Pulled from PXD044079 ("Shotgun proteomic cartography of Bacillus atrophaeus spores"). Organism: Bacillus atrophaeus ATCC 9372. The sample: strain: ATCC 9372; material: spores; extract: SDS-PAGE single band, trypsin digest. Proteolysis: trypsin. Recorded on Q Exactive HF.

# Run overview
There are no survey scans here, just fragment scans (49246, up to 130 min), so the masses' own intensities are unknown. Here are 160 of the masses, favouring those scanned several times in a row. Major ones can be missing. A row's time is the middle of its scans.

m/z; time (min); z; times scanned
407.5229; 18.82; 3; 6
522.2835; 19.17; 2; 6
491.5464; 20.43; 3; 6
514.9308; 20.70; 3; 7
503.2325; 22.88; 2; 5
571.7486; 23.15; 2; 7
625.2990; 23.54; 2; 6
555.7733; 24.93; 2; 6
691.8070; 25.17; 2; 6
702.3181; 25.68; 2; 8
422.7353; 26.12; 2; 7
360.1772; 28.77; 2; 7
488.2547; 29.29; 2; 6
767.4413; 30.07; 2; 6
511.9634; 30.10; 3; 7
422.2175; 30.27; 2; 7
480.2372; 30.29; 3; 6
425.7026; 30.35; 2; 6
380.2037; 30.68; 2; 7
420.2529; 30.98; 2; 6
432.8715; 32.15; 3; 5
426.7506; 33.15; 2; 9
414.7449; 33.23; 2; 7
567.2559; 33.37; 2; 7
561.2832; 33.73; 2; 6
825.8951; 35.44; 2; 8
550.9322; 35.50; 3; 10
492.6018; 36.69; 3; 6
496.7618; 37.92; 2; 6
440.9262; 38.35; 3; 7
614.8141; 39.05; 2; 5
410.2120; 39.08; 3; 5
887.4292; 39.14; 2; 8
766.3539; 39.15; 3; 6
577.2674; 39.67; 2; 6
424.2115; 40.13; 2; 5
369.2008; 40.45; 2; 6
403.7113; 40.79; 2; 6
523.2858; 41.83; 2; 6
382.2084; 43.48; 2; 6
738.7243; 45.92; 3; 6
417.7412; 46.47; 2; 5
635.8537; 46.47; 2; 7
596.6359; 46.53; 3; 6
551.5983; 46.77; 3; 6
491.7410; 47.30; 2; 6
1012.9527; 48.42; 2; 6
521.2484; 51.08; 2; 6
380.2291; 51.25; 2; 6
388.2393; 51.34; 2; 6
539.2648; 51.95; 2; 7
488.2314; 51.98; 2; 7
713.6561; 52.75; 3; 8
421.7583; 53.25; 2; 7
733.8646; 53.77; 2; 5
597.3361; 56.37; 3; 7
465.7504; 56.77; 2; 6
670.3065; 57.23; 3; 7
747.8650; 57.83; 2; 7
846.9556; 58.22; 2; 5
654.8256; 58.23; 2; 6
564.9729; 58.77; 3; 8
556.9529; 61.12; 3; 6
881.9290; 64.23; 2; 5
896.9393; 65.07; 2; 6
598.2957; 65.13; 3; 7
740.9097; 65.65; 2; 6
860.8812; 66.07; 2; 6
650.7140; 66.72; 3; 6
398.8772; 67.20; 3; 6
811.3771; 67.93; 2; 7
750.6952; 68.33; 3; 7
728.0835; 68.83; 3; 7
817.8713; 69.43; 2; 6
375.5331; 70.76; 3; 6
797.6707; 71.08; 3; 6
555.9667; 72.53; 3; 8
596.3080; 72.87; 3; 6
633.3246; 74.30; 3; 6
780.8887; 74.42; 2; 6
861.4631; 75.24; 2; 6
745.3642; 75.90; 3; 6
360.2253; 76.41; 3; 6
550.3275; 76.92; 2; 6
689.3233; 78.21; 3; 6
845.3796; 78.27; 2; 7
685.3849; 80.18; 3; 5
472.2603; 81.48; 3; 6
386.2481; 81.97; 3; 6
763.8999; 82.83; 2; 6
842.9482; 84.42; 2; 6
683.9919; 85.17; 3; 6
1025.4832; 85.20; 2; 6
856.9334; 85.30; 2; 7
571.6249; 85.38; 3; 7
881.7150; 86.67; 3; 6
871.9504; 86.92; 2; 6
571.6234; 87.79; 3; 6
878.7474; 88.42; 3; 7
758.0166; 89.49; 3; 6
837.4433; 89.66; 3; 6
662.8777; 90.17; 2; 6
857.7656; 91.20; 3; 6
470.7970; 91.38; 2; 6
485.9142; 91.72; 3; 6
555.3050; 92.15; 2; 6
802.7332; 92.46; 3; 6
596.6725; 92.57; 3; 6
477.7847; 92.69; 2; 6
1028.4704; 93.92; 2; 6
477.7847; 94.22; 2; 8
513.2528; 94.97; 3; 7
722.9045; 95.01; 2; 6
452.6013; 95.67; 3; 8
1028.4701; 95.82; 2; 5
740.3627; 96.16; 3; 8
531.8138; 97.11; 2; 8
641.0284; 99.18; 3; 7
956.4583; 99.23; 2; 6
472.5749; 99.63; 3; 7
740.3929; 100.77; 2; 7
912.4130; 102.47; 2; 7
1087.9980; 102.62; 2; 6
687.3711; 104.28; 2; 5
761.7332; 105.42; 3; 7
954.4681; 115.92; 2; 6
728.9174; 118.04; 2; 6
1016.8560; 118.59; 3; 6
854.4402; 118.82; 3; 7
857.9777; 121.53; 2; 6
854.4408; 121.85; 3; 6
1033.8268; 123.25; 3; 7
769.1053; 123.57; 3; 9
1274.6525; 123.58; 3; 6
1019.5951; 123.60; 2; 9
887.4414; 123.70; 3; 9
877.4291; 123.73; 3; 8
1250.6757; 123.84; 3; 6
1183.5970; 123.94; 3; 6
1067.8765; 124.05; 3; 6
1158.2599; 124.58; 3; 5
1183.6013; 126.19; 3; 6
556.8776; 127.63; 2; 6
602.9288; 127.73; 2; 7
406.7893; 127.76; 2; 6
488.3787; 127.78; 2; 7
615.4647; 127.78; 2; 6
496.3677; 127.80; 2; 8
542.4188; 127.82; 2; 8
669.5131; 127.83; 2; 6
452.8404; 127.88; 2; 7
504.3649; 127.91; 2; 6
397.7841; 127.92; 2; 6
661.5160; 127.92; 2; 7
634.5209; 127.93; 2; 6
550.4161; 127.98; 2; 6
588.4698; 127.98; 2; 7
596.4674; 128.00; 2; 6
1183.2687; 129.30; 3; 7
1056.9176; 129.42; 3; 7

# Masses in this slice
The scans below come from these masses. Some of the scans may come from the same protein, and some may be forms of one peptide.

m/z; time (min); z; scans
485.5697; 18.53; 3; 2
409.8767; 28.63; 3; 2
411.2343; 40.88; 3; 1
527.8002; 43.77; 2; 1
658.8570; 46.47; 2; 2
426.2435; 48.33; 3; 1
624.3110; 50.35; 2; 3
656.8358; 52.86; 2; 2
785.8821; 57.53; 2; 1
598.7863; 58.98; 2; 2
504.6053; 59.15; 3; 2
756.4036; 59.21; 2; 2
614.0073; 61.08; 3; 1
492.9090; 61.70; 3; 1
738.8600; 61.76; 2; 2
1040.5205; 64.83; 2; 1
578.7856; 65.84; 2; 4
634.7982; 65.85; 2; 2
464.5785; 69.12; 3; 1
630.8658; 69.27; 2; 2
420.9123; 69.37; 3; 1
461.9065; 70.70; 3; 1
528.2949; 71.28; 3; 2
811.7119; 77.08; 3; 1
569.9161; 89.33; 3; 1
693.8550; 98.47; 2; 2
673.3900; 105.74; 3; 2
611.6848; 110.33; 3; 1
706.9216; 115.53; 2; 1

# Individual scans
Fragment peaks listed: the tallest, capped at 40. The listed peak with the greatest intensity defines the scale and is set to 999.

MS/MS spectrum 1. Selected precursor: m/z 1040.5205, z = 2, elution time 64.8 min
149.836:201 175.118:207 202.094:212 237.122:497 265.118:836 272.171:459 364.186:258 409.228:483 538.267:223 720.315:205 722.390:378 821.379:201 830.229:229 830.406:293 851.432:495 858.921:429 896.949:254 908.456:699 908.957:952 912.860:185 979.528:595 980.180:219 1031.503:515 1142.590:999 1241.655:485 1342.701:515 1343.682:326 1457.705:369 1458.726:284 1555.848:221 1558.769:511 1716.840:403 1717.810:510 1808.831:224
What each peak is: y1 = 175.12; a2 = 237.12; b2 = 265.12; y2 = 272.17; b3 = 364.19; y3 = 409.23; y4 = 538.27; b7-H2O = 720.32; y6 = 722.39; y14++ = 830.41; y7 = 851.43; y15++ = 858.92; y16++ = 908.46; y16++ M+1 = 908.96; y8 = 979.53; precursor-H2O++ = 1031.50; y9 = 1142.59; y10 = 1241.66; y11 = 1342.70; y12 = 1457.71; y13 = 1558.77; y15 = 1716.84; b16 = 1808.83
Leading candidate: TYVGTTDTVYKEALEHPR
Probability: 99%

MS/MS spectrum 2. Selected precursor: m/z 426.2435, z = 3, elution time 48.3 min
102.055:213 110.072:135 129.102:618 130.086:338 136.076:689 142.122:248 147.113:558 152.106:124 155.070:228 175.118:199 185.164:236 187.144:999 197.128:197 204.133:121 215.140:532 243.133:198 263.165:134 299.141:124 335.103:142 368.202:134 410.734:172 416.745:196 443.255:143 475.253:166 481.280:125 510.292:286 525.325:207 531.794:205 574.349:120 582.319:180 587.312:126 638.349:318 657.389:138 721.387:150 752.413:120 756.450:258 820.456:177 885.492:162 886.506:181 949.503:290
What each peak is: Imm-E = 102.06; y1-H2O = 129.10; y1-NH3 = 130.09; y1 = 147.11; a2 = 187.14; b2-H2O = 197.13; b2 = 215.14; internal IE = 243.13; y7++ = 410.73; y8-CH4SO++ = 443.26; y8++ = 475.25; y9++ = 531.79; y5 = 574.35; y10++ = 582.32; y6-CH4SO = 657.39; y6 = 721.39; y7 = 820.46; y8 = 949.50
Leading candidate: LTIEVM[+15.9949]KEAVK
Probability: 99%

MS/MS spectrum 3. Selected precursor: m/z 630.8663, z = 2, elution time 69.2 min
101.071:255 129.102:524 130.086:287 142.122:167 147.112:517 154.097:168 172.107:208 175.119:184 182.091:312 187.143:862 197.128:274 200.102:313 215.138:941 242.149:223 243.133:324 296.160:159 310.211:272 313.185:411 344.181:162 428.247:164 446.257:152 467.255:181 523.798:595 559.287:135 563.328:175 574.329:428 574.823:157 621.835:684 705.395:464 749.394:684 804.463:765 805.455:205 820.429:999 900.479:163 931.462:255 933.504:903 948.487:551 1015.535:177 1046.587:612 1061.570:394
Against scan 2, the neutral mass is about 15.99 Da lighter. Shared peaks include that scan's b2 and y1. Shifted by that mass, divided by the ion's charge: that scan's y6 to 705.40, y7 to 804.46, y8 to 933.50, y8++ to 467.26, y9++ to 523.80.
What each peak is: y1-H2O = 129.10; y1-NH3 = 130.09; y1 = 147.11; a2 = 187.14; b2-H2O = 197.13; b2 = 215.14; internal IE = 243.13; b3-H2O = 310.21; internal TIE = 344.18; y4-H2O = 428.25; y4 = 446.26; y8++ = 467.26; y9++ = 523.80; y6 = 705.40; y7 = 804.46; y8 = 933.50; y9 = 1046.59
Leading candidate: LTIEVMKEAVK
Probability: 99%
Further peaks fit a co-eluting peptide: QALQAGEQFIR, charge 2, m/z 630.84; its peaks: y1 = 175.12; b2 = 200.10; b3 = 313.19; y4 = 563.33; y6 = 749.39; y7 = 820.43; y8 = 948.49; y9 = 1061.57

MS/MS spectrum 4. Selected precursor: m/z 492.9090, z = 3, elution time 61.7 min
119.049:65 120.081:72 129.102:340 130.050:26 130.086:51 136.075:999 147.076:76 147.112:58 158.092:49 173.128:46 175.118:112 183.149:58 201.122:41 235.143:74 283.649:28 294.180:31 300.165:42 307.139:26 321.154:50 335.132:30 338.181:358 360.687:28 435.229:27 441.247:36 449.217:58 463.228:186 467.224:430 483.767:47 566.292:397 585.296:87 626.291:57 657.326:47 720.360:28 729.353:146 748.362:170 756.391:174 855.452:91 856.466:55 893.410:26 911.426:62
What each peak is: Imm-Y = 136.08; y1-NH3 = 158.09; y1 = 175.12; y4++ = 283.65; internal KGGG = 300.17; y2-NH3 = 321.15; internal GGGY = 335.13; y2 = 338.18; y3-H2O = 449.22; y3 = 467.22; y4 = 566.29; b7 = 585.30; y5 = 729.35; b8 = 748.36; b9-H2O = 893.41; b9 = 911.43
Leading candidate: DGLKGGGYYVEYR
Probability: 99%

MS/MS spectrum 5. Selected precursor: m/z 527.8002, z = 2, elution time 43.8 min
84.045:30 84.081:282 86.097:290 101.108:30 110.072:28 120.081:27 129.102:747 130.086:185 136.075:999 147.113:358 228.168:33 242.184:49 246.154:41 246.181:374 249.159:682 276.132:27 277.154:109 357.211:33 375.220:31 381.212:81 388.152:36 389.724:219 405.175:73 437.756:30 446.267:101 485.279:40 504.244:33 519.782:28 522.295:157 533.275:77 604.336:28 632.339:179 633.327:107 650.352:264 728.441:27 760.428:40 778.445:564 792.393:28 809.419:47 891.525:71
What each peak is: Imm-E-H2O = 84.05; Imm-K-NH3 = 84.08; Imm-L/I = 86.10; Imm-K = 101.11; Imm-F = 120.08; y1-H2O = 129.10; y1-NH3 = 130.09; Imm-Y = 136.08; y1 = 147.11; y2-H2O = 228.17; internal LK = 242.18; y2 = 246.18; a2 = 249.16; internal QF = 276.13; b2 = 277.15; y3-H2O = 357.21; y3 = 375.22; y6-NH3++ = 381.21; y6++ = 389.72; internal QFE = 405.18; y7-NH3++ = 437.76; y7++ = 446.27; internal QFEV = 504.24; y4 = 522.30; y5-H2O = 632.34; y5-NH3 = 633.33; y5 = 650.35; y6-H2O = 760.43; y6 = 778.45; b6-NH3 = 792.39; b6 = 809.42; y7 = 891.53
Leading candidate: YLKQFEVK
Probability: 99%

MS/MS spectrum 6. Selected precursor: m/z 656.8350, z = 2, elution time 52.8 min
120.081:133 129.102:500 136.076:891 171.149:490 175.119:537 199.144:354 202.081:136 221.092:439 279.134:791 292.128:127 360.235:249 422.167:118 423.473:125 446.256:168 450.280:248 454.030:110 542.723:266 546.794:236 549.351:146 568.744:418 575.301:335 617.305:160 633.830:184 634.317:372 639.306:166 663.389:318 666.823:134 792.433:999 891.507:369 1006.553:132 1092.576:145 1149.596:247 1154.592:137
What each peak is: Imm-F = 120.08; Imm-Y = 136.08; y1 = 175.12; internal SN = 202.08; b2 = 221.09; b4 = 422.17; y7++ = 446.26; y3 = 450.28; y9++ = 546.79; y4 = 549.35; y10++ = 575.30; y5 = 663.39; y6 = 792.43; y7 = 891.51; y9 = 1092.58; y10 = 1149.60
Leading candidate: YGSNVENVFKR
Probability: 99%

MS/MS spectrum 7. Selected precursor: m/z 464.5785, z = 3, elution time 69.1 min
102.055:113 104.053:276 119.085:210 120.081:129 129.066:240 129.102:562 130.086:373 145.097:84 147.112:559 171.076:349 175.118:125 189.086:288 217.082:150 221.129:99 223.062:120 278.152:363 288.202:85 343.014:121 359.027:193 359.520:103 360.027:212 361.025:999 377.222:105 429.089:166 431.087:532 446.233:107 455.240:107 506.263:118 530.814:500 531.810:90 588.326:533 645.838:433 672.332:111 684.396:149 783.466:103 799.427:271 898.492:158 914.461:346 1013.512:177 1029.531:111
What each peak is: Imm-E = 102.06; Imm-M = 104.05; y1-H2O = 129.10; y1-NH3 = 130.09; y1 = 147.11; a2 = 189.09; b2 = 217.08; y2 = 278.15; y3 = 377.22; y4 = 506.26; y9++ = 530.81; y10++ = 588.33; y11++ = 645.84; b6 = 672.33
Leading candidate: TDDARLTIEVMK
Probability: 99%

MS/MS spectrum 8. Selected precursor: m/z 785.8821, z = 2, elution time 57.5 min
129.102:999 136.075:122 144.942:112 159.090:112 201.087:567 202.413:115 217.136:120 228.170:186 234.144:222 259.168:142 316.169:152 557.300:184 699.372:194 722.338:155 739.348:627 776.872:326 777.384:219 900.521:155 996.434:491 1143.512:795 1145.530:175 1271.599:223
What each peak is: y1-H2O = 129.10; Imm-Y = 136.08; b2 = 201.09; internal VK = 228.17; y2 = 234.14; b5-H2O = 557.30; y6 = 739.35; precursor-H2O++ = 776.87; precursor-NH3++ = 777.38; y9 = 996.43; y10 = 1143.51; y11 = 1271.60
Leading candidate: EAVKFGAEPMNYSK
Probability: 90%

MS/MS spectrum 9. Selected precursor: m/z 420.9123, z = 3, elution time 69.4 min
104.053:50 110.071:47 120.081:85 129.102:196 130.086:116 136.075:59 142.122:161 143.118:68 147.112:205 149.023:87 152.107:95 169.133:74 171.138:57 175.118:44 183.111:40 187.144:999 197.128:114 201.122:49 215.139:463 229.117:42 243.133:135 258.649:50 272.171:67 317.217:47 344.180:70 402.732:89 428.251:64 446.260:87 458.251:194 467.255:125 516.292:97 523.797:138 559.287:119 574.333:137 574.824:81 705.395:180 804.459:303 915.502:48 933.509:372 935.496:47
The same neutral mass as scan 3, in a different charge state and at about the same time. The peaks in common include scan 3's b2, y1, y4, y6, y7, y8, y8++ and y9++.
What each peak is: Imm-M = 104.05; y1-H2O = 129.10; y1-NH3 = 130.09; y1 = 147.11; a2 = 187.14; b2-H2O = 197.13; internal EV-CO = 201.12; b2 = 215.14; internal EV = 229.12; internal IE = 243.13; y3 = 317.22; internal TIE = 344.18; y7++ = 402.73; y4-H2O = 428.25; y4 = 446.26; y8-H2O++ = 458.25; y8++ = 467.26; y9++ = 523.80; y6 = 705.40; y7 = 804.46; y8-H2O = 915.50; y8 = 933.51
Leading candidate: LTIEVMKEAVK
Probability: 99%

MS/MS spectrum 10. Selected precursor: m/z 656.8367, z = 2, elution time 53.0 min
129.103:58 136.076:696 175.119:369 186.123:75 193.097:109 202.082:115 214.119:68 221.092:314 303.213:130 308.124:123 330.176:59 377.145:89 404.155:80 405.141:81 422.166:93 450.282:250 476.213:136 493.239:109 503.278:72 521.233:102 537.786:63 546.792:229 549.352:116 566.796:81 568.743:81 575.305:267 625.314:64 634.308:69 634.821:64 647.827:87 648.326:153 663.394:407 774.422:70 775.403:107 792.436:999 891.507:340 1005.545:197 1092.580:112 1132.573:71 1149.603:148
The same precursor as scan 6 and at about the same time. Recurring here: scan 6's y4, y5, y6, y7, y9, y9++, y10 and y10++.
What each peak is: Imm-Y = 136.08; y1 = 175.12; internal NV-CO = 186.12; a2 = 193.10; internal SN = 202.08; internal NV = 214.12; b2 = 221.09; y2 = 303.21; b3 = 308.12; b4-H2O = 404.16; b4-NH3 = 405.14; b4 = 422.17; y3 = 450.28; a5 = 493.24; y8++ = 503.28; b5 = 521.23; y9-H2O++ = 537.79; y9++ = 546.79; y4 = 549.35; y10-NH3++ = 566.80; y10++ = 575.31; precursor-H2O++ = 647.83; precursor-NH3++ = 648.33; y5 = 663.39; y6-H2O = 774.42; y6-NH3 = 775.40; y6 = 792.44; y7 = 891.51; y8 = 1005.55; y9 = 1092.58; y10-NH3 = 1132.57; y10 = 1149.60
Leading candidate: YGSNVENVFKR
Probability: 99%

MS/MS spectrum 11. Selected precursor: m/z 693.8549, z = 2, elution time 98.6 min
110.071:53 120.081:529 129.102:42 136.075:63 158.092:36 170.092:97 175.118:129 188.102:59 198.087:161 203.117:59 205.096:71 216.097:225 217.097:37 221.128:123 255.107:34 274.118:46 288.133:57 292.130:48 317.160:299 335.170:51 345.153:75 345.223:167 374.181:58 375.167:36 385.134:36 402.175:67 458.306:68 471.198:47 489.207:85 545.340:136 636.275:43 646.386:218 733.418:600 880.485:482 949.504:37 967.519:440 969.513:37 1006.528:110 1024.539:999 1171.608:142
What each peak is: Imm-F = 120.08; y1-NH3 = 158.09; y1 = 175.12; a3 = 188.10; b3-H2O = 198.09; internal FG = 205.10; b3 = 216.10; internal FGS-H2O = 274.12; internal FGS = 292.13; b4-H2O = 345.15; y3 = 345.22; b5-H2O = 402.18; y4 = 458.31; b6-H2O = 489.21; y5 = 545.34; b7-H2O = 636.28; y6 = 646.39; y7 = 733.42; y8 = 880.49; y9-H2O = 949.50; y9 = 967.52; y10-H2O = 1006.53; y10 = 1024.54; y11 = 1171.61
Leading candidate: GGTFGSFSTSIGLR
Probability: 99%

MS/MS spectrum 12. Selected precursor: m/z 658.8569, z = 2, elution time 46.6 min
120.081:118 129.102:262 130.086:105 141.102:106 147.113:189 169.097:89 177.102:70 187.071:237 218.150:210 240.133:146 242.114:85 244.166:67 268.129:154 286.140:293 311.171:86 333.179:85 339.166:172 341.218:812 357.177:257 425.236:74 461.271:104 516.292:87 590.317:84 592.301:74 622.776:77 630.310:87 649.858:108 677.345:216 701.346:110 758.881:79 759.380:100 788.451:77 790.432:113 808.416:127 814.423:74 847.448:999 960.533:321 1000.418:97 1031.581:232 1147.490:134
What each peak is: y1-H2O = 129.10; y1-NH3 = 130.09; y1 = 147.11; b2 = 187.07; y2 = 218.15; b3-H2O = 268.13; b3 = 286.14; y3 = 333.18; b4-H2O = 339.17; internal GVAI = 341.22; b4 = 357.18; y4 = 461.27; y10++ = 516.29; y5 = 590.32; precursor-H2O++ = 649.86; y6 = 677.35; y7 = 790.43; y8 = 847.45; y9 = 960.53; y10 = 1031.58
Leading candidate: EGVAIGLSEKDAK
Probability: 99%

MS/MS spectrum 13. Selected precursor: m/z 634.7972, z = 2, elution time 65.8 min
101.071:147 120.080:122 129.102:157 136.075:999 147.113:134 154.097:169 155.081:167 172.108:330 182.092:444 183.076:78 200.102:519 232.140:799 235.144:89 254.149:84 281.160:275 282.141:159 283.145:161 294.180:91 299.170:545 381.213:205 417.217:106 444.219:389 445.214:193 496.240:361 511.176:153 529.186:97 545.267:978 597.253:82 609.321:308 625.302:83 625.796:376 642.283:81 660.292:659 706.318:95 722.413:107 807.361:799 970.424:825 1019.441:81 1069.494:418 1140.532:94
What each peak is: a1 = 101.07; Imm-F = 120.08; Imm-Y = 136.08; a2 = 172.11; b2-H2O = 182.09; b2-NH3 = 183.08; b2 = 200.10; y2 = 232.14; b3-H2O = 281.16; b3-NH3 = 282.14; b3 = 299.17; y4 = 444.22; y5 = 545.27; precursor-H2O++ = 625.80; y6-H2O = 642.28; y6 = 660.29; b6-H2O = 706.32; y7 = 807.36; y8 = 970.42; b9-H2O = 1019.44; y9 = 1069.49; y10 = 1140.53
Leading candidate: QAVYFDTPDGR
Probability: 99%

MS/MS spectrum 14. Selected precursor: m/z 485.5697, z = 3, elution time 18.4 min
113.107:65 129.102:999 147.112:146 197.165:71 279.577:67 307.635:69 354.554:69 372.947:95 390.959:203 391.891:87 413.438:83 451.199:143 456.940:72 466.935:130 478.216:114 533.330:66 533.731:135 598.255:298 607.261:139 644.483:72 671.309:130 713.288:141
What each peak is: y1-H2O = 129.10; y1 = 147.11; y4 = 451.20; y9++ = 478.22; y10-H2O++ = 533.73; y5 = 598.26; y11++ = 607.26; y12++ = 671.31; y6 = 713.29
Leading candidate: LKEEGGKDFGSC[+57.0215]K
Probability: 99%

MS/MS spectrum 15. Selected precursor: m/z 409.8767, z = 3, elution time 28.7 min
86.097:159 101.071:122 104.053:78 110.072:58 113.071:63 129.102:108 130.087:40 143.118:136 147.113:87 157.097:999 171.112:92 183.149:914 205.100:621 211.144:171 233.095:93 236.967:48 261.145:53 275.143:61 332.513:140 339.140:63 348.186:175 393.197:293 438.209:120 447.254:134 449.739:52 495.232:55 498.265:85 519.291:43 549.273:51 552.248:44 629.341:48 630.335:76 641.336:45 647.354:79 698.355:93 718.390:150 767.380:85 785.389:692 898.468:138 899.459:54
What each peak is: Imm-L/I = 86.10; Imm-M = 104.05; Imm-H = 110.07; y1-H2O = 129.10; y1-NH3 = 130.09; y1 = 147.11; internal VG = 157.10; internal PI-CO = 183.15; a2 = 205.10; internal PI = 211.14; b2 = 233.10; y11+++ = 332.51; internal SGGH = 339.14; y4 = 348.19; y9++ = 393.20; y5 = 447.25; y10++ = 449.74; y11++ = 498.27; internal PISGGH = 549.27; y7 = 641.34; y8 = 698.36; y9-H2O = 767.38; y9 = 785.39; y10 = 898.47
Leading candidate: TMPISGGHVGGSK
Probability: 99%

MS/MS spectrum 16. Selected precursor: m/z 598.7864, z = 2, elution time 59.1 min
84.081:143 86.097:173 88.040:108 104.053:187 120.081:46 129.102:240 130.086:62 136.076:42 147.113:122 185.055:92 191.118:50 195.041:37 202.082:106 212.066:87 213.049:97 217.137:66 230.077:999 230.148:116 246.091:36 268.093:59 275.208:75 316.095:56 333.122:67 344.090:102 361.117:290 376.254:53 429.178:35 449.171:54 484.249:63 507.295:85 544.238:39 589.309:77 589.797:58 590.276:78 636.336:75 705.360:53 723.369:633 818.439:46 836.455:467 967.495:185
What each peak is: Imm-K-NH3 = 84.08; Imm-L/I = 86.10; a1 = 88.04; Imm-M = 104.05; y1-H2O = 129.10; y1-NH3 = 130.09; y1 = 147.11; a2 = 202.08; b2-H2O = 212.07; b2-NH3 = 213.05; b2 = 230.08; internal TK = 230.15; internal NM = 246.09; y2 = 275.21; a3 = 333.12; b3-NH3 = 344.09; b3 = 361.12; y3 = 376.25; internal SEMT = 449.17; y8++ = 484.25; y4 = 507.30; precursor-NH3++ = 590.28; y5 = 636.34; y6-H2O = 705.36; y6 = 723.37; y7-H2O = 818.44; y7 = 836.46; y8 = 967.50
Leading candidate: DNMLSEMTKK
Probability: 99%

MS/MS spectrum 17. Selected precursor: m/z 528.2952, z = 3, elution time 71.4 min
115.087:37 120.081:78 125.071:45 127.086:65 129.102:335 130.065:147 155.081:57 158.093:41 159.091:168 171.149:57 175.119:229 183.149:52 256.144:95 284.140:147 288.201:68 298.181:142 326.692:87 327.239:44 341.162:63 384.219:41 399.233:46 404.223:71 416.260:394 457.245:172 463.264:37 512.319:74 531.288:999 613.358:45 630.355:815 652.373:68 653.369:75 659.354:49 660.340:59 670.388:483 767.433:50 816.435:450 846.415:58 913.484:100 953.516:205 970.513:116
What each peak is: internal GP-CO = 127.09; internal GP = 155.08; y1-NH3 = 158.09; Imm-W = 159.09; y1 = 175.12; internal PW-CO = 256.14; internal PW = 284.14; y2 = 288.20; b6-H2O++ = 298.18; b7-H2O++ = 326.69; b3 = 327.24; internal GPW = 341.16; b8++ = 384.22; y3-NH3 = 399.23; y3 = 416.26; y7++ = 457.25; b5 = 512.32; y4 = 531.29; b6 = 613.36; y5 = 630.36; b7-H2O = 652.37; b7-NH3 = 653.37; b7 = 670.39; b8 = 767.43; y6 = 816.44; y7 = 913.48; b9 = 953.52; y8 = 970.51
Leading candidate: KVVNATGPWVDQLR
Probability: 99%

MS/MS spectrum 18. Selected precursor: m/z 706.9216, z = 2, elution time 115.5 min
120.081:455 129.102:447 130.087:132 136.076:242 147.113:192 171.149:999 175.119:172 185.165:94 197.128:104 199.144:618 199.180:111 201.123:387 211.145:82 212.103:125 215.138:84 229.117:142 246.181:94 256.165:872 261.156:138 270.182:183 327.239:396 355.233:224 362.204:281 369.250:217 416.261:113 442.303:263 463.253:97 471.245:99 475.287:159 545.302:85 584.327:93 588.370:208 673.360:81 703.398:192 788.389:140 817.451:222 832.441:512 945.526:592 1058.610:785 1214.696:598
What each peak is: y1-H2O = 129.10; y1-NH3 = 130.09; y1 = 147.11; a2 = 171.15; internal LT-H2O = 197.13; b2 = 199.14; internal DL-CO = 201.12; internal LT = 215.14; internal DL = 229.12; b3 = 256.17; y2 = 261.16; internal GVL = 270.18; a4 = 327.24; b4 = 355.23; y3 = 362.20; internal VGVL = 369.25; internal LIED = 471.25; y4 = 475.29; y5 = 588.37; y6 = 703.40; y7 = 832.44; y8 = 945.53; y9 = 1058.61; y11 = 1214.70
Leading candidate: VVGVLIEDLLTNK
Probability: 99%

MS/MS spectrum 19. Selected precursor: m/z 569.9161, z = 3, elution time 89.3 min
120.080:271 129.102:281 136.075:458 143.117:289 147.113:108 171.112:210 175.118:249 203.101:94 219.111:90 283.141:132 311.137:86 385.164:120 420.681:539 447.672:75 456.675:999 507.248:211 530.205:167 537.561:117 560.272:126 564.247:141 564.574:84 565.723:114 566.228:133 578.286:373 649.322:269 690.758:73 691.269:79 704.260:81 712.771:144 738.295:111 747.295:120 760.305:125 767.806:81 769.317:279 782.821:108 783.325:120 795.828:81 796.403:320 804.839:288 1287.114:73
What each peak is: Imm-F = 120.08; a2 = 143.12; b2 = 171.11; y1 = 175.12; internal FA = 219.11; y5 = 507.25; y6-H2O = 560.27; y6 = 578.29; y7 = 649.32; y13-NH3++ = 704.26; y13++ = 712.77; y14-H2O++ = 760.31; y14++ = 769.32; y15-H2O++ = 795.83; y15++ = 804.84
Leading candidate: VALSEMQDFAAGTSSR + a calcium ion in place of two protons (+37.947 Da) (site open)
Probability: 90%

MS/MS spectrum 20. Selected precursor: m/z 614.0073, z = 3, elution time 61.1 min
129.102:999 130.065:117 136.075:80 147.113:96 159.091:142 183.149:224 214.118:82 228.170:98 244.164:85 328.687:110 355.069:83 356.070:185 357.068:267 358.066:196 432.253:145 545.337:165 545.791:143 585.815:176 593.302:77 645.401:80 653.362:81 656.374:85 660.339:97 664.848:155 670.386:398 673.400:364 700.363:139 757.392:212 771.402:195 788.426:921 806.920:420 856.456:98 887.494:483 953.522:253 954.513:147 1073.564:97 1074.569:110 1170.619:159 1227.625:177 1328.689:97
Against scan 17, this peptide measures about 257.14 Da heavier. The peaks in common include that scan's b7 and b9. Shifted by that mass: that scan's y1 to 432.25 (y3 here), y2 to 545.34 (y4 here), y3 to 673.40 (y5 here), y4 to 788.43 (y6 here), y5 to 887.49 (y7 here).
What each peak is: y1-H2O = 129.10; y1 = 147.11; Imm-W = 159.09; internal VN = 214.12; b2 = 228.17; y5-NH3++ = 328.69; y3 = 432.25; y4 = 545.34; y9++ = 585.82; b7-NH3 = 653.36; y5-NH3 = 656.37; y11++ = 664.85; b7 = 670.39; y5 = 673.40; y12++ = 700.36; y13++ = 757.39; y6-NH3 = 771.40; y6 = 788.43; y14++ = 806.92; y15++ = 856.46; y7 = 887.49; b9 = 953.52; y8 = 1073.56; y8 M+1 = 1074.57; y9 = 1170.62; y10 = 1227.63; y11 = 1328.69
Leading candidate: KVVNATGPWVDQLREK
Probability: 99%

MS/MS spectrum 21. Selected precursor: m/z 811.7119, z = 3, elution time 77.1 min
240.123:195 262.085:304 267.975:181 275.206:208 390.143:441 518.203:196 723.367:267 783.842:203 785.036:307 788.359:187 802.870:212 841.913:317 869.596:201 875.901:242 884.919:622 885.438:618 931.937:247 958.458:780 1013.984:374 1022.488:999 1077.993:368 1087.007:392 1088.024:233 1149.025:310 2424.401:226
What each peak is: b2 = 262.09; y2 = 275.21; b3 = 390.14; b4 = 518.20; y6 = 723.37; y15++ = 884.92; y16++ = 958.46; y17-NH3++ = 1013.98; y17++ = 1022.49; y18-NH3++ = 1077.99
Leading candidate: M[+15.9949]NQQFSSLERDNMLSEMTKK
Probability: 90%

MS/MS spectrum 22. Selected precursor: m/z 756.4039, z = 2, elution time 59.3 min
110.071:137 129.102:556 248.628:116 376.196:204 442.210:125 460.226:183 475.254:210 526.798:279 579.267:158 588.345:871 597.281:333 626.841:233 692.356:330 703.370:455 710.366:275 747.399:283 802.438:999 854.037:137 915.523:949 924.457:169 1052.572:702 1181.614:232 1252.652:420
What each peak is: Imm-H = 110.07; y3 = 376.20; b4-H2O = 442.21; b4 = 460.23; y4 = 475.25; y9++ = 526.80; b5-H2O = 579.27; y5 = 588.35; b5 = 597.28; y11++ = 626.84; y12++ = 692.36; y6 = 703.37; b6 = 710.37; precursor-H2O++ = 747.40; y7 = 802.44; y8 = 915.52; b8 = 924.46; y9 = 1052.57; y10 = 1181.61; y11 = 1252.65
Leading candidate: KMAEHIVDLVSNR
Probability: 99%

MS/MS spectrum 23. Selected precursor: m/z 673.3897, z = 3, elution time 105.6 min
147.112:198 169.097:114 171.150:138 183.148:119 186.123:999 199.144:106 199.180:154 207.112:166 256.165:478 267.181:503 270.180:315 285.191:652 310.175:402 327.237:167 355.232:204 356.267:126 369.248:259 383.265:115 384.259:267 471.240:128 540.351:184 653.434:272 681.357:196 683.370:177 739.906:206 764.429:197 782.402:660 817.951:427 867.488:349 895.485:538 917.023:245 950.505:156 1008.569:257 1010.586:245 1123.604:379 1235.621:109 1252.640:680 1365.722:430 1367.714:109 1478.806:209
What each peak is: y1 = 147.11; b2-NH3 = 169.10; internal VV-CO = 171.15; b2 = 186.12; internal VV = 199.14; internal VVG = 256.17; b3-H2O = 267.18; internal GVL = 270.18; b3 = 285.19; y2 = 310.18; internal KVV = 327.24; internal VVGV = 355.23; a4 = 356.27; internal VGVL = 369.25; internal GVLI = 383.27; b4 = 384.26; internal LIED = 471.24; b6 = 540.35; b7 = 653.43; y5 = 681.36; y11++ = 683.37; y12++ = 739.91; y6 = 782.40; y14++ = 817.95; y15++ = 867.49; y7 = 895.49; y16++ = 917.02; y8 = 1008.57; b10 = 1010.59; y9 = 1123.60; y10-NH3 = 1235.62; y10 = 1252.64; y11 = 1365.72; y12 = 1478.81
Leading candidate: GKVVGVLIEDLLTNKEYK
Probability: 99%

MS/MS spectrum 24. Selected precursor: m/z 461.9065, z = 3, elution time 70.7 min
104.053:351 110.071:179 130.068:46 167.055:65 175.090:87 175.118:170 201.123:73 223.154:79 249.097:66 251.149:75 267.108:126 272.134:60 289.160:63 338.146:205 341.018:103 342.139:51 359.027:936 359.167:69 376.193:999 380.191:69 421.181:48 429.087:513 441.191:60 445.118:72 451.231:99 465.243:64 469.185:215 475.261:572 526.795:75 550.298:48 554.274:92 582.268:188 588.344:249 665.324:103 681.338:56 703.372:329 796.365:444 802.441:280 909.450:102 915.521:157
Compared with scan 22, this peptide measures about 128.10 Da lighter. Shared peaks include scan 22's y3, y4, y5, y6, y7, y8 and y9++. Moved by the same mass: that scan's b5 to 469.19 (b4 here), b6 to 582.27 (b5 here), b8 to 796.37 (b7 here).
What each peak is: Imm-M = 104.05; Imm-H = 110.07; a2 = 175.09; y1 = 175.12; internal HI-CO = 223.15; internal EH-H2O = 249.10; internal HI = 251.15; internal EH = 267.11; y2-NH3 = 272.13; y2 = 289.16; internal AEH = 338.15; y3-NH3 = 359.17; y3 = 376.19; internal EHI = 380.19; a4 = 441.19; internal AEHI = 451.23; internal HIVD = 465.24; b4 = 469.19; y4 = 475.26; y9++ = 526.80; a5 = 554.27; b5 = 582.27; y5 = 588.34; b6 = 681.34; y6 = 703.37; b7 = 796.37; y7 = 802.44; b8 = 909.45; y8 = 915.52
Leading candidate: MAEHIVDLVSNR
Probability: 99%

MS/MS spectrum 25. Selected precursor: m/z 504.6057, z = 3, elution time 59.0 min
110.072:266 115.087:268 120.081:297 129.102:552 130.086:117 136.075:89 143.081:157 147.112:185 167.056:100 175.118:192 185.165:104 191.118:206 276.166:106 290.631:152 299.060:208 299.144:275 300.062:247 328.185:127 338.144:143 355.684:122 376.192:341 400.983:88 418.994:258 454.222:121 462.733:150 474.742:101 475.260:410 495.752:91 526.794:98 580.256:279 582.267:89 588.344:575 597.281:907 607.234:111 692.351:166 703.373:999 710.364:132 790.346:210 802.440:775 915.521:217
The same neutral mass as scan 22, in a different charge state and at about the same time. Recurring here: scan 22's y3, y4, y5, y6, y7, y8, y9++ and y12++.
What each peak is: Imm-H = 110.07; y1 = 175.12; b5-NH3++ = 290.63; b5++ = 299.14; internal IVD = 328.19; internal AEH = 338.14; b6++ = 355.68; y3 = 376.19; b8-NH3++ = 454.22; b8++ = 462.73; y4 = 475.26; y9++ = 526.79; b5-NH3 = 580.26; y5 = 588.34; b5 = 597.28; y12++ = 692.35; y6 = 703.37; b6 = 710.36; y7 = 802.44; y8 = 915.52
Leading candidate: KMAEHIVDLVSNR
Probability: 99%

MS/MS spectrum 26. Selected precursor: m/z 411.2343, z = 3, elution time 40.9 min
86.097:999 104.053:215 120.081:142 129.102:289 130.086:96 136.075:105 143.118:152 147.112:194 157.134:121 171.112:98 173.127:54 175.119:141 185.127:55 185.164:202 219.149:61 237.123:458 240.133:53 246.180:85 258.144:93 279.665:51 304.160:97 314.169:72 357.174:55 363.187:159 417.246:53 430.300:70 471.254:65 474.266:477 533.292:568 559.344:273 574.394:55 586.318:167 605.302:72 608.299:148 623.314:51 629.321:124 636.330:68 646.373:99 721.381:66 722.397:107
What each peak is: Imm-L/I = 86.10; y1-H2O = 129.10; y1-NH3 = 130.09; y1 = 147.11; b5++ = 258.14; internal EGVA = 357.17; y3 = 363.19; y5 = 533.29; b6 = 586.32; y6 = 646.37
Leading candidate: TKEGVAIGLSEK
Probability: 90%

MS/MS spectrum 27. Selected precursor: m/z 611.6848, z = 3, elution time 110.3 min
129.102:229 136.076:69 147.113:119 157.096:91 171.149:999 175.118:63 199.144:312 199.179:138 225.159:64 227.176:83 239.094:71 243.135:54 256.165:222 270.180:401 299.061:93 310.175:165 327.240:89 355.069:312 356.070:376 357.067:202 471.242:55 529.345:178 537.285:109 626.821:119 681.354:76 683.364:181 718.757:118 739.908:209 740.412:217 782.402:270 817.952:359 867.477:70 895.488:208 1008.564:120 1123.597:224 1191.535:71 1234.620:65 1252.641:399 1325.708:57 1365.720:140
Against scan 23, this peptide measures about 185.11 Da lighter. Shared peaks include scan 23's y8, y9, y10, y11, y11++, y12++, y14++ and y15++. Shifted by that mass: that scan's b4 to 199.14 (b2 here).
What each peak is: y1-H2O = 129.10; Imm-Y = 136.08; y1 = 147.11; internal VG = 157.10; a2 = 171.15; b2 = 199.14; internal LI-CO = 199.18; internal LI = 227.18; internal IE = 243.14; b3 = 256.17; internal GVL = 270.18; y2 = 310.18; internal LIED = 471.24; y10++ = 626.82; y5 = 681.35; y11++ = 683.36; y12++ = 739.91; y12++ M+1 = 740.41; y6 = 782.40; y14++ = 817.95; y15++ = 867.48; y7 = 895.49; y8 = 1008.56; y9 = 1123.60; y10-H2O = 1234.62; y10 = 1252.64; y11 = 1365.72
Leading candidate: VVGVLIEDLLTNKEYK
Probability: 99%

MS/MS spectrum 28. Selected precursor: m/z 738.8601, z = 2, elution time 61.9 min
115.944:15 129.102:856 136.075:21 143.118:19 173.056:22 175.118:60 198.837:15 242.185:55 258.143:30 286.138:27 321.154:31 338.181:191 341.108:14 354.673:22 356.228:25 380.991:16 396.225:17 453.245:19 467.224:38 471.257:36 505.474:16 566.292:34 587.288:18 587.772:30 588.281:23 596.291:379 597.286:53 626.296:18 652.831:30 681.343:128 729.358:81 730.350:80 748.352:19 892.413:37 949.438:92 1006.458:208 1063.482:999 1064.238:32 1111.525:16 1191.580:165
The same neutral mass as scan 4, in a different charge state and at about the same time. The peaks in common include that scan's b8, y1, y2, y3, y4 and y5.
What each peak is: Imm-Y = 136.08; b2 = 173.06; y1 = 175.12; internal LK = 242.19; a3 = 258.14; b3 = 286.14; y2-NH3 = 321.15; y2 = 338.18; internal GLKG = 356.23; b4-H2O = 396.23; b5-H2O = 453.25; y3 = 467.22; b5 = 471.26; y4 = 566.29; y10-H2O++ = 587.29; y10-NH3++ = 587.77; y10++ = 596.29; y11++ = 652.83; y12++ = 681.34; y5 = 729.36; precursor-NH3++ = 730.35; b8 = 748.35; y6 = 892.41; y7 = 949.44; y8 = 1006.46; y9 = 1063.48; y10 = 1191.58
Leading candidate: DGLKGGGYYVEYR
Probability: 99%

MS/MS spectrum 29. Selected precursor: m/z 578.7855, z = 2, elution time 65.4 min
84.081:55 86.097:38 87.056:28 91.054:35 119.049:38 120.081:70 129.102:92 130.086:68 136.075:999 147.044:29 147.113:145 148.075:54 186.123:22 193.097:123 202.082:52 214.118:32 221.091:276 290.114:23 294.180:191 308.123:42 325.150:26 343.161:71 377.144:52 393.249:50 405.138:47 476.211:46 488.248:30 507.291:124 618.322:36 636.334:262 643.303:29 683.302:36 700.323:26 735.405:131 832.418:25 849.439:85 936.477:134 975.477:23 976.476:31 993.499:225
Compared with scan 6, this peptide measures about 156.10 Da lighter. The peaks in common include scan 6's b2. Shifted by that mass: scan 6's y3 to 294.18 (y2 here), y4 to 393.25 (y3 here), y5 to 507.29 (y4 here), y6 to 636.33 (y5 here), y7 to 735.41 (y6 here).
What each peak is: Imm-K-NH3 = 84.08; Imm-N = 87.06; Imm-F = 120.08; y1-H2O = 129.10; y1-NH3 = 130.09; Imm-Y = 136.08; y1 = 147.11; internal NV-CO = 186.12; a2 = 193.10; internal SN = 202.08; internal NV = 214.12; b2 = 221.09; b3-H2O = 290.11; y2 = 294.18; b3 = 308.12; internal NVE-H2O = 325.15; internal NVE = 343.16; y3 = 393.25; b4-NH3 = 405.14; y9-H2O++ = 488.25; y4 = 507.29; y5-H2O = 618.32; y5 = 636.33; y6 = 735.41; y7-NH3 = 832.42; y7 = 849.44; y8 = 936.48; y9-NH3 = 976.48; y9 = 993.50
Leading candidate: YGSNVENVFK
Probability: 99%

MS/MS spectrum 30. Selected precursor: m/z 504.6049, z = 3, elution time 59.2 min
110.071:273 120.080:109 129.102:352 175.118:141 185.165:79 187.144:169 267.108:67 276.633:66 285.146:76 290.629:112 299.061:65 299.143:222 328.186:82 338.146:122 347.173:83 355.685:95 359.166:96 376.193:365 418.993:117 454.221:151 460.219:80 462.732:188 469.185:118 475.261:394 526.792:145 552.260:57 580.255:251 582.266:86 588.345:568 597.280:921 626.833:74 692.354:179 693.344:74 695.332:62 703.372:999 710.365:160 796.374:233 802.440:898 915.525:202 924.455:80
Same neutral mass as scan 22, in a different charge state and at about the same time. The peaks in common include scan 22's y4, y5, y6, y7, y8, y9++, y11++ and y12++.
What each peak is: Imm-H = 110.07; y1 = 175.12; internal EH = 267.11; b5-NH3++ = 290.63; b5++ = 299.14; internal IVD = 328.19; internal AEH = 338.15; b6-NH3++ = 347.17; b6++ = 355.69; y3-NH3 = 359.17; y3 = 376.19; b8-NH3++ = 454.22; b4 = 460.22; b8++ = 462.73; internal MAEH = 469.19; y4 = 475.26; y9++ = 526.79; b5-NH3 = 580.26; y5 = 588.35; b5 = 597.28; y11++ = 626.83; y12++ = 692.35; y6 = 703.37; b6 = 710.37; y7 = 802.44; y8 = 915.53; b8 = 924.46
Leading candidate: KMAEHIVDLVSNR
Probability: 99%

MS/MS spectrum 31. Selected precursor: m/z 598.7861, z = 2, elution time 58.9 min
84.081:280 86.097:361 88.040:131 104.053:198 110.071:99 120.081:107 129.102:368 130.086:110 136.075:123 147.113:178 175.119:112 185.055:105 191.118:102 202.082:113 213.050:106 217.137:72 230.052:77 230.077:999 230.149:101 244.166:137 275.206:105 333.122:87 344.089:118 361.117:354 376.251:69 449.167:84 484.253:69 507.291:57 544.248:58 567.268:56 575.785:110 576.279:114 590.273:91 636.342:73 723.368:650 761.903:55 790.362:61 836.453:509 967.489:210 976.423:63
Same precursor as scan 16 and at about the same time. Recurring here: that scan's y2, y3, y4, y5, y6, y7, y8 and y8++.
What each peak is: Imm-K-NH3 = 84.08; Imm-L/I = 86.10; a1 = 88.04; Imm-M = 104.05; y1-H2O = 129.10; y1-NH3 = 130.09; y1 = 147.11; a2 = 202.08; b2-NH3 = 213.05; b2 = 230.08; internal TK = 230.15; y2 = 275.21; a3 = 333.12; b3-NH3 = 344.09; b3 = 361.12; y3 = 376.25; internal SEMT = 449.17; y8++ = 484.25; y4 = 507.29; precursor-NH3++ = 590.27; y5 = 636.34; y6 = 723.37; y7 = 836.45; y8 = 967.49
Leading candidate: DNMLSEMTKK
Probability: 99%

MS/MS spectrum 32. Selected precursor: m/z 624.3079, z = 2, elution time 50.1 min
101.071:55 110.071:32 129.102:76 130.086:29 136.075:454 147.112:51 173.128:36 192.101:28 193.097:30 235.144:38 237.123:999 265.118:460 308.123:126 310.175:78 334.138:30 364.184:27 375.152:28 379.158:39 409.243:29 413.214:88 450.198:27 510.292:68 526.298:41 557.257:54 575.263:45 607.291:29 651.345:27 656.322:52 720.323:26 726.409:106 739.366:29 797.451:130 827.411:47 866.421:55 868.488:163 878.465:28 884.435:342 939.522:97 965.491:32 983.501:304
What each peak is: y1-H2O = 129.10; y1-NH3 = 130.09; Imm-Y = 136.08; y1 = 147.11; a2 = 237.12; b2 = 265.12; y2 = 310.18; b3 = 364.18; internal GTTD = 375.15; y3 = 409.24; y4 = 510.29; b7-H2O = 720.32; y7 = 827.41; y8-H2O = 866.42; y8 = 884.44; y9-H2O = 965.49; y9 = 983.50
Leading candidate: TYVGTTDTVYK
Probability: 90%

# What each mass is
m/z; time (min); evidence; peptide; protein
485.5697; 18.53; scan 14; LKEEGGKDFGSC[+57.0215]K; Glycerol-3-phosphate dehydrogenase (A0ABM5LUL1)
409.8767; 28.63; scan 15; TMPISGGHVGGSK; Glycerol-3-phosphate dehydrogenase (A0ABM5LUL1)
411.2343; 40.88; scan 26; TKEGVAIGLSEK; Glycerol-3-phosphate dehydrogenase (A0ABM5LUL1)
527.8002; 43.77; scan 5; YLKQFEVK; Glycerol-3-phosphate dehydrogenase (A0ABM5LUL1)
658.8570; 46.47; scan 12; EGVAIGLSEKDAK; Glycerol-3-phosphate dehydrogenase (A0ABM5LUL1)
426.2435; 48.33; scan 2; LTIEVM[+15.9949]KEAVK; Glycerol-3-phosphate dehydrogenase (A0ABM5LUL1)
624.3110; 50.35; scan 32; TYVGTTDTVYK; Glycerol-3-phosphate dehydrogenase (A0ABM5LUL1)
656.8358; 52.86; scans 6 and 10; YGSNVENVFKR; Glycerol-3-phosphate dehydrogenase (A0ABM5LUL1)
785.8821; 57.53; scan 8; EAVKFGAEPMNYSK; Glycerol-3-phosphate dehydrogenase (A0ABM5LUL1)
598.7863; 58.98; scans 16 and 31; DNMLSEMTKK; Glycerol-3-phosphate dehydrogenase (A0ABM5LUL1)
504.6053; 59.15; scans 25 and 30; KMAEHIVDLVSNR; Glycerol-3-phosphate dehydrogenase (A0ABM5LUL1)
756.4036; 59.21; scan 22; KMAEHIVDLVSNR; Glycerol-3-phosphate dehydrogenase (A0ABM5LUL1)
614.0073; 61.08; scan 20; KVVNATGPWVDQLREK; Glycerol-3-phosphate dehydrogenase (A0ABM5LUL1)
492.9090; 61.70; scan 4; DGLKGGGYYVEYR; Glycerol-3-phosphate dehydrogenase (A0ABM5LUL1)
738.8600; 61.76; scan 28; DGLKGGGYYVEYR; Glycerol-3-phosphate dehydrogenase (A0ABM5LUL1)
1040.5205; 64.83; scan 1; TYVGTTDTVYKEALEHPR; Glycerol-3-phosphate dehydrogenase (A0ABM5LUL1)
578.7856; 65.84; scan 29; YGSNVENVFK; Glycerol-3-phosphate dehydrogenase (A0ABM5LUL1)
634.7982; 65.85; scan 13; QAVYFDTPDGR; Glycerol-3-phosphate dehydrogenase (A0ABM5LUL1)
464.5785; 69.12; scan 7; TDDARLTIEVMK; Glycerol-3-phosphate dehydrogenase (A0ABM5LUL1)
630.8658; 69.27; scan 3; LTIEVMKEAVK; Glycerol-3-phosphate dehydrogenase (A0ABM5LUL1)
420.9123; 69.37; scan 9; LTIEVMKEAVK; Glycerol-3-phosphate dehydrogenase (A0ABM5LUL1)
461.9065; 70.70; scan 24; MAEHIVDLVSNR; Glycerol-3-phosphate dehydrogenase (A0ABM5LUL1)
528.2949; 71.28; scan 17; KVVNATGPWVDQLR; Glycerol-3-phosphate dehydrogenase (A0ABM5LUL1)
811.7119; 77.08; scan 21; M[+15.9949]NQQFSSLERDNMLSEMTKK; Glycerol-3-phosphate dehydrogenase (A0ABM5LUL1)
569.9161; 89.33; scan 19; VALSEMQDFAAGTSSR and a calcium ion in place of two protons (+37.947 Da), position not fixed by the fragments; Glycerol-3-phosphate dehydrogenase (A0ABM5LUL1)
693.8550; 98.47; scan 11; GGTFGSFSTSIGLR; Glycerol-3-phosphate dehydrogenase (A0ABM5LUL1)
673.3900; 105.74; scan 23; GKVVGVLIEDLLTNKEYK; Glycerol-3-phosphate dehydrogenase (A0ABM5LUL1)
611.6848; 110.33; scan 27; VVGVLIEDLLTNKEYK; Glycerol-3-phosphate dehydrogenase (A0ABM5LUL1)
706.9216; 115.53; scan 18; VVGVLIEDLLTNK; Glycerol-3-phosphate dehydrogenase (A0ABM5LUL1)

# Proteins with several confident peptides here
- Scans 1, 2, 3, 4, 5, 6, 7, 8, 9, 10, 11, 12, 13, 14, 15, 16, 17, 18, 19, 20, 21, 22, 23, 24, 25, 26, 27, 28, 29, 30, 31 and 32: 25 peptides of Glycerol-3-phosphate dehydrogenase (BATR1942_02250, A0ABM5LUL1). These scans cover residues 1-20, 47-62, 73-80, 112-125, 157-195, 204-221, 226-241, 269-279, 290-307, 381-406, 409-421, 431-445 and 451-461 of its 554 residues.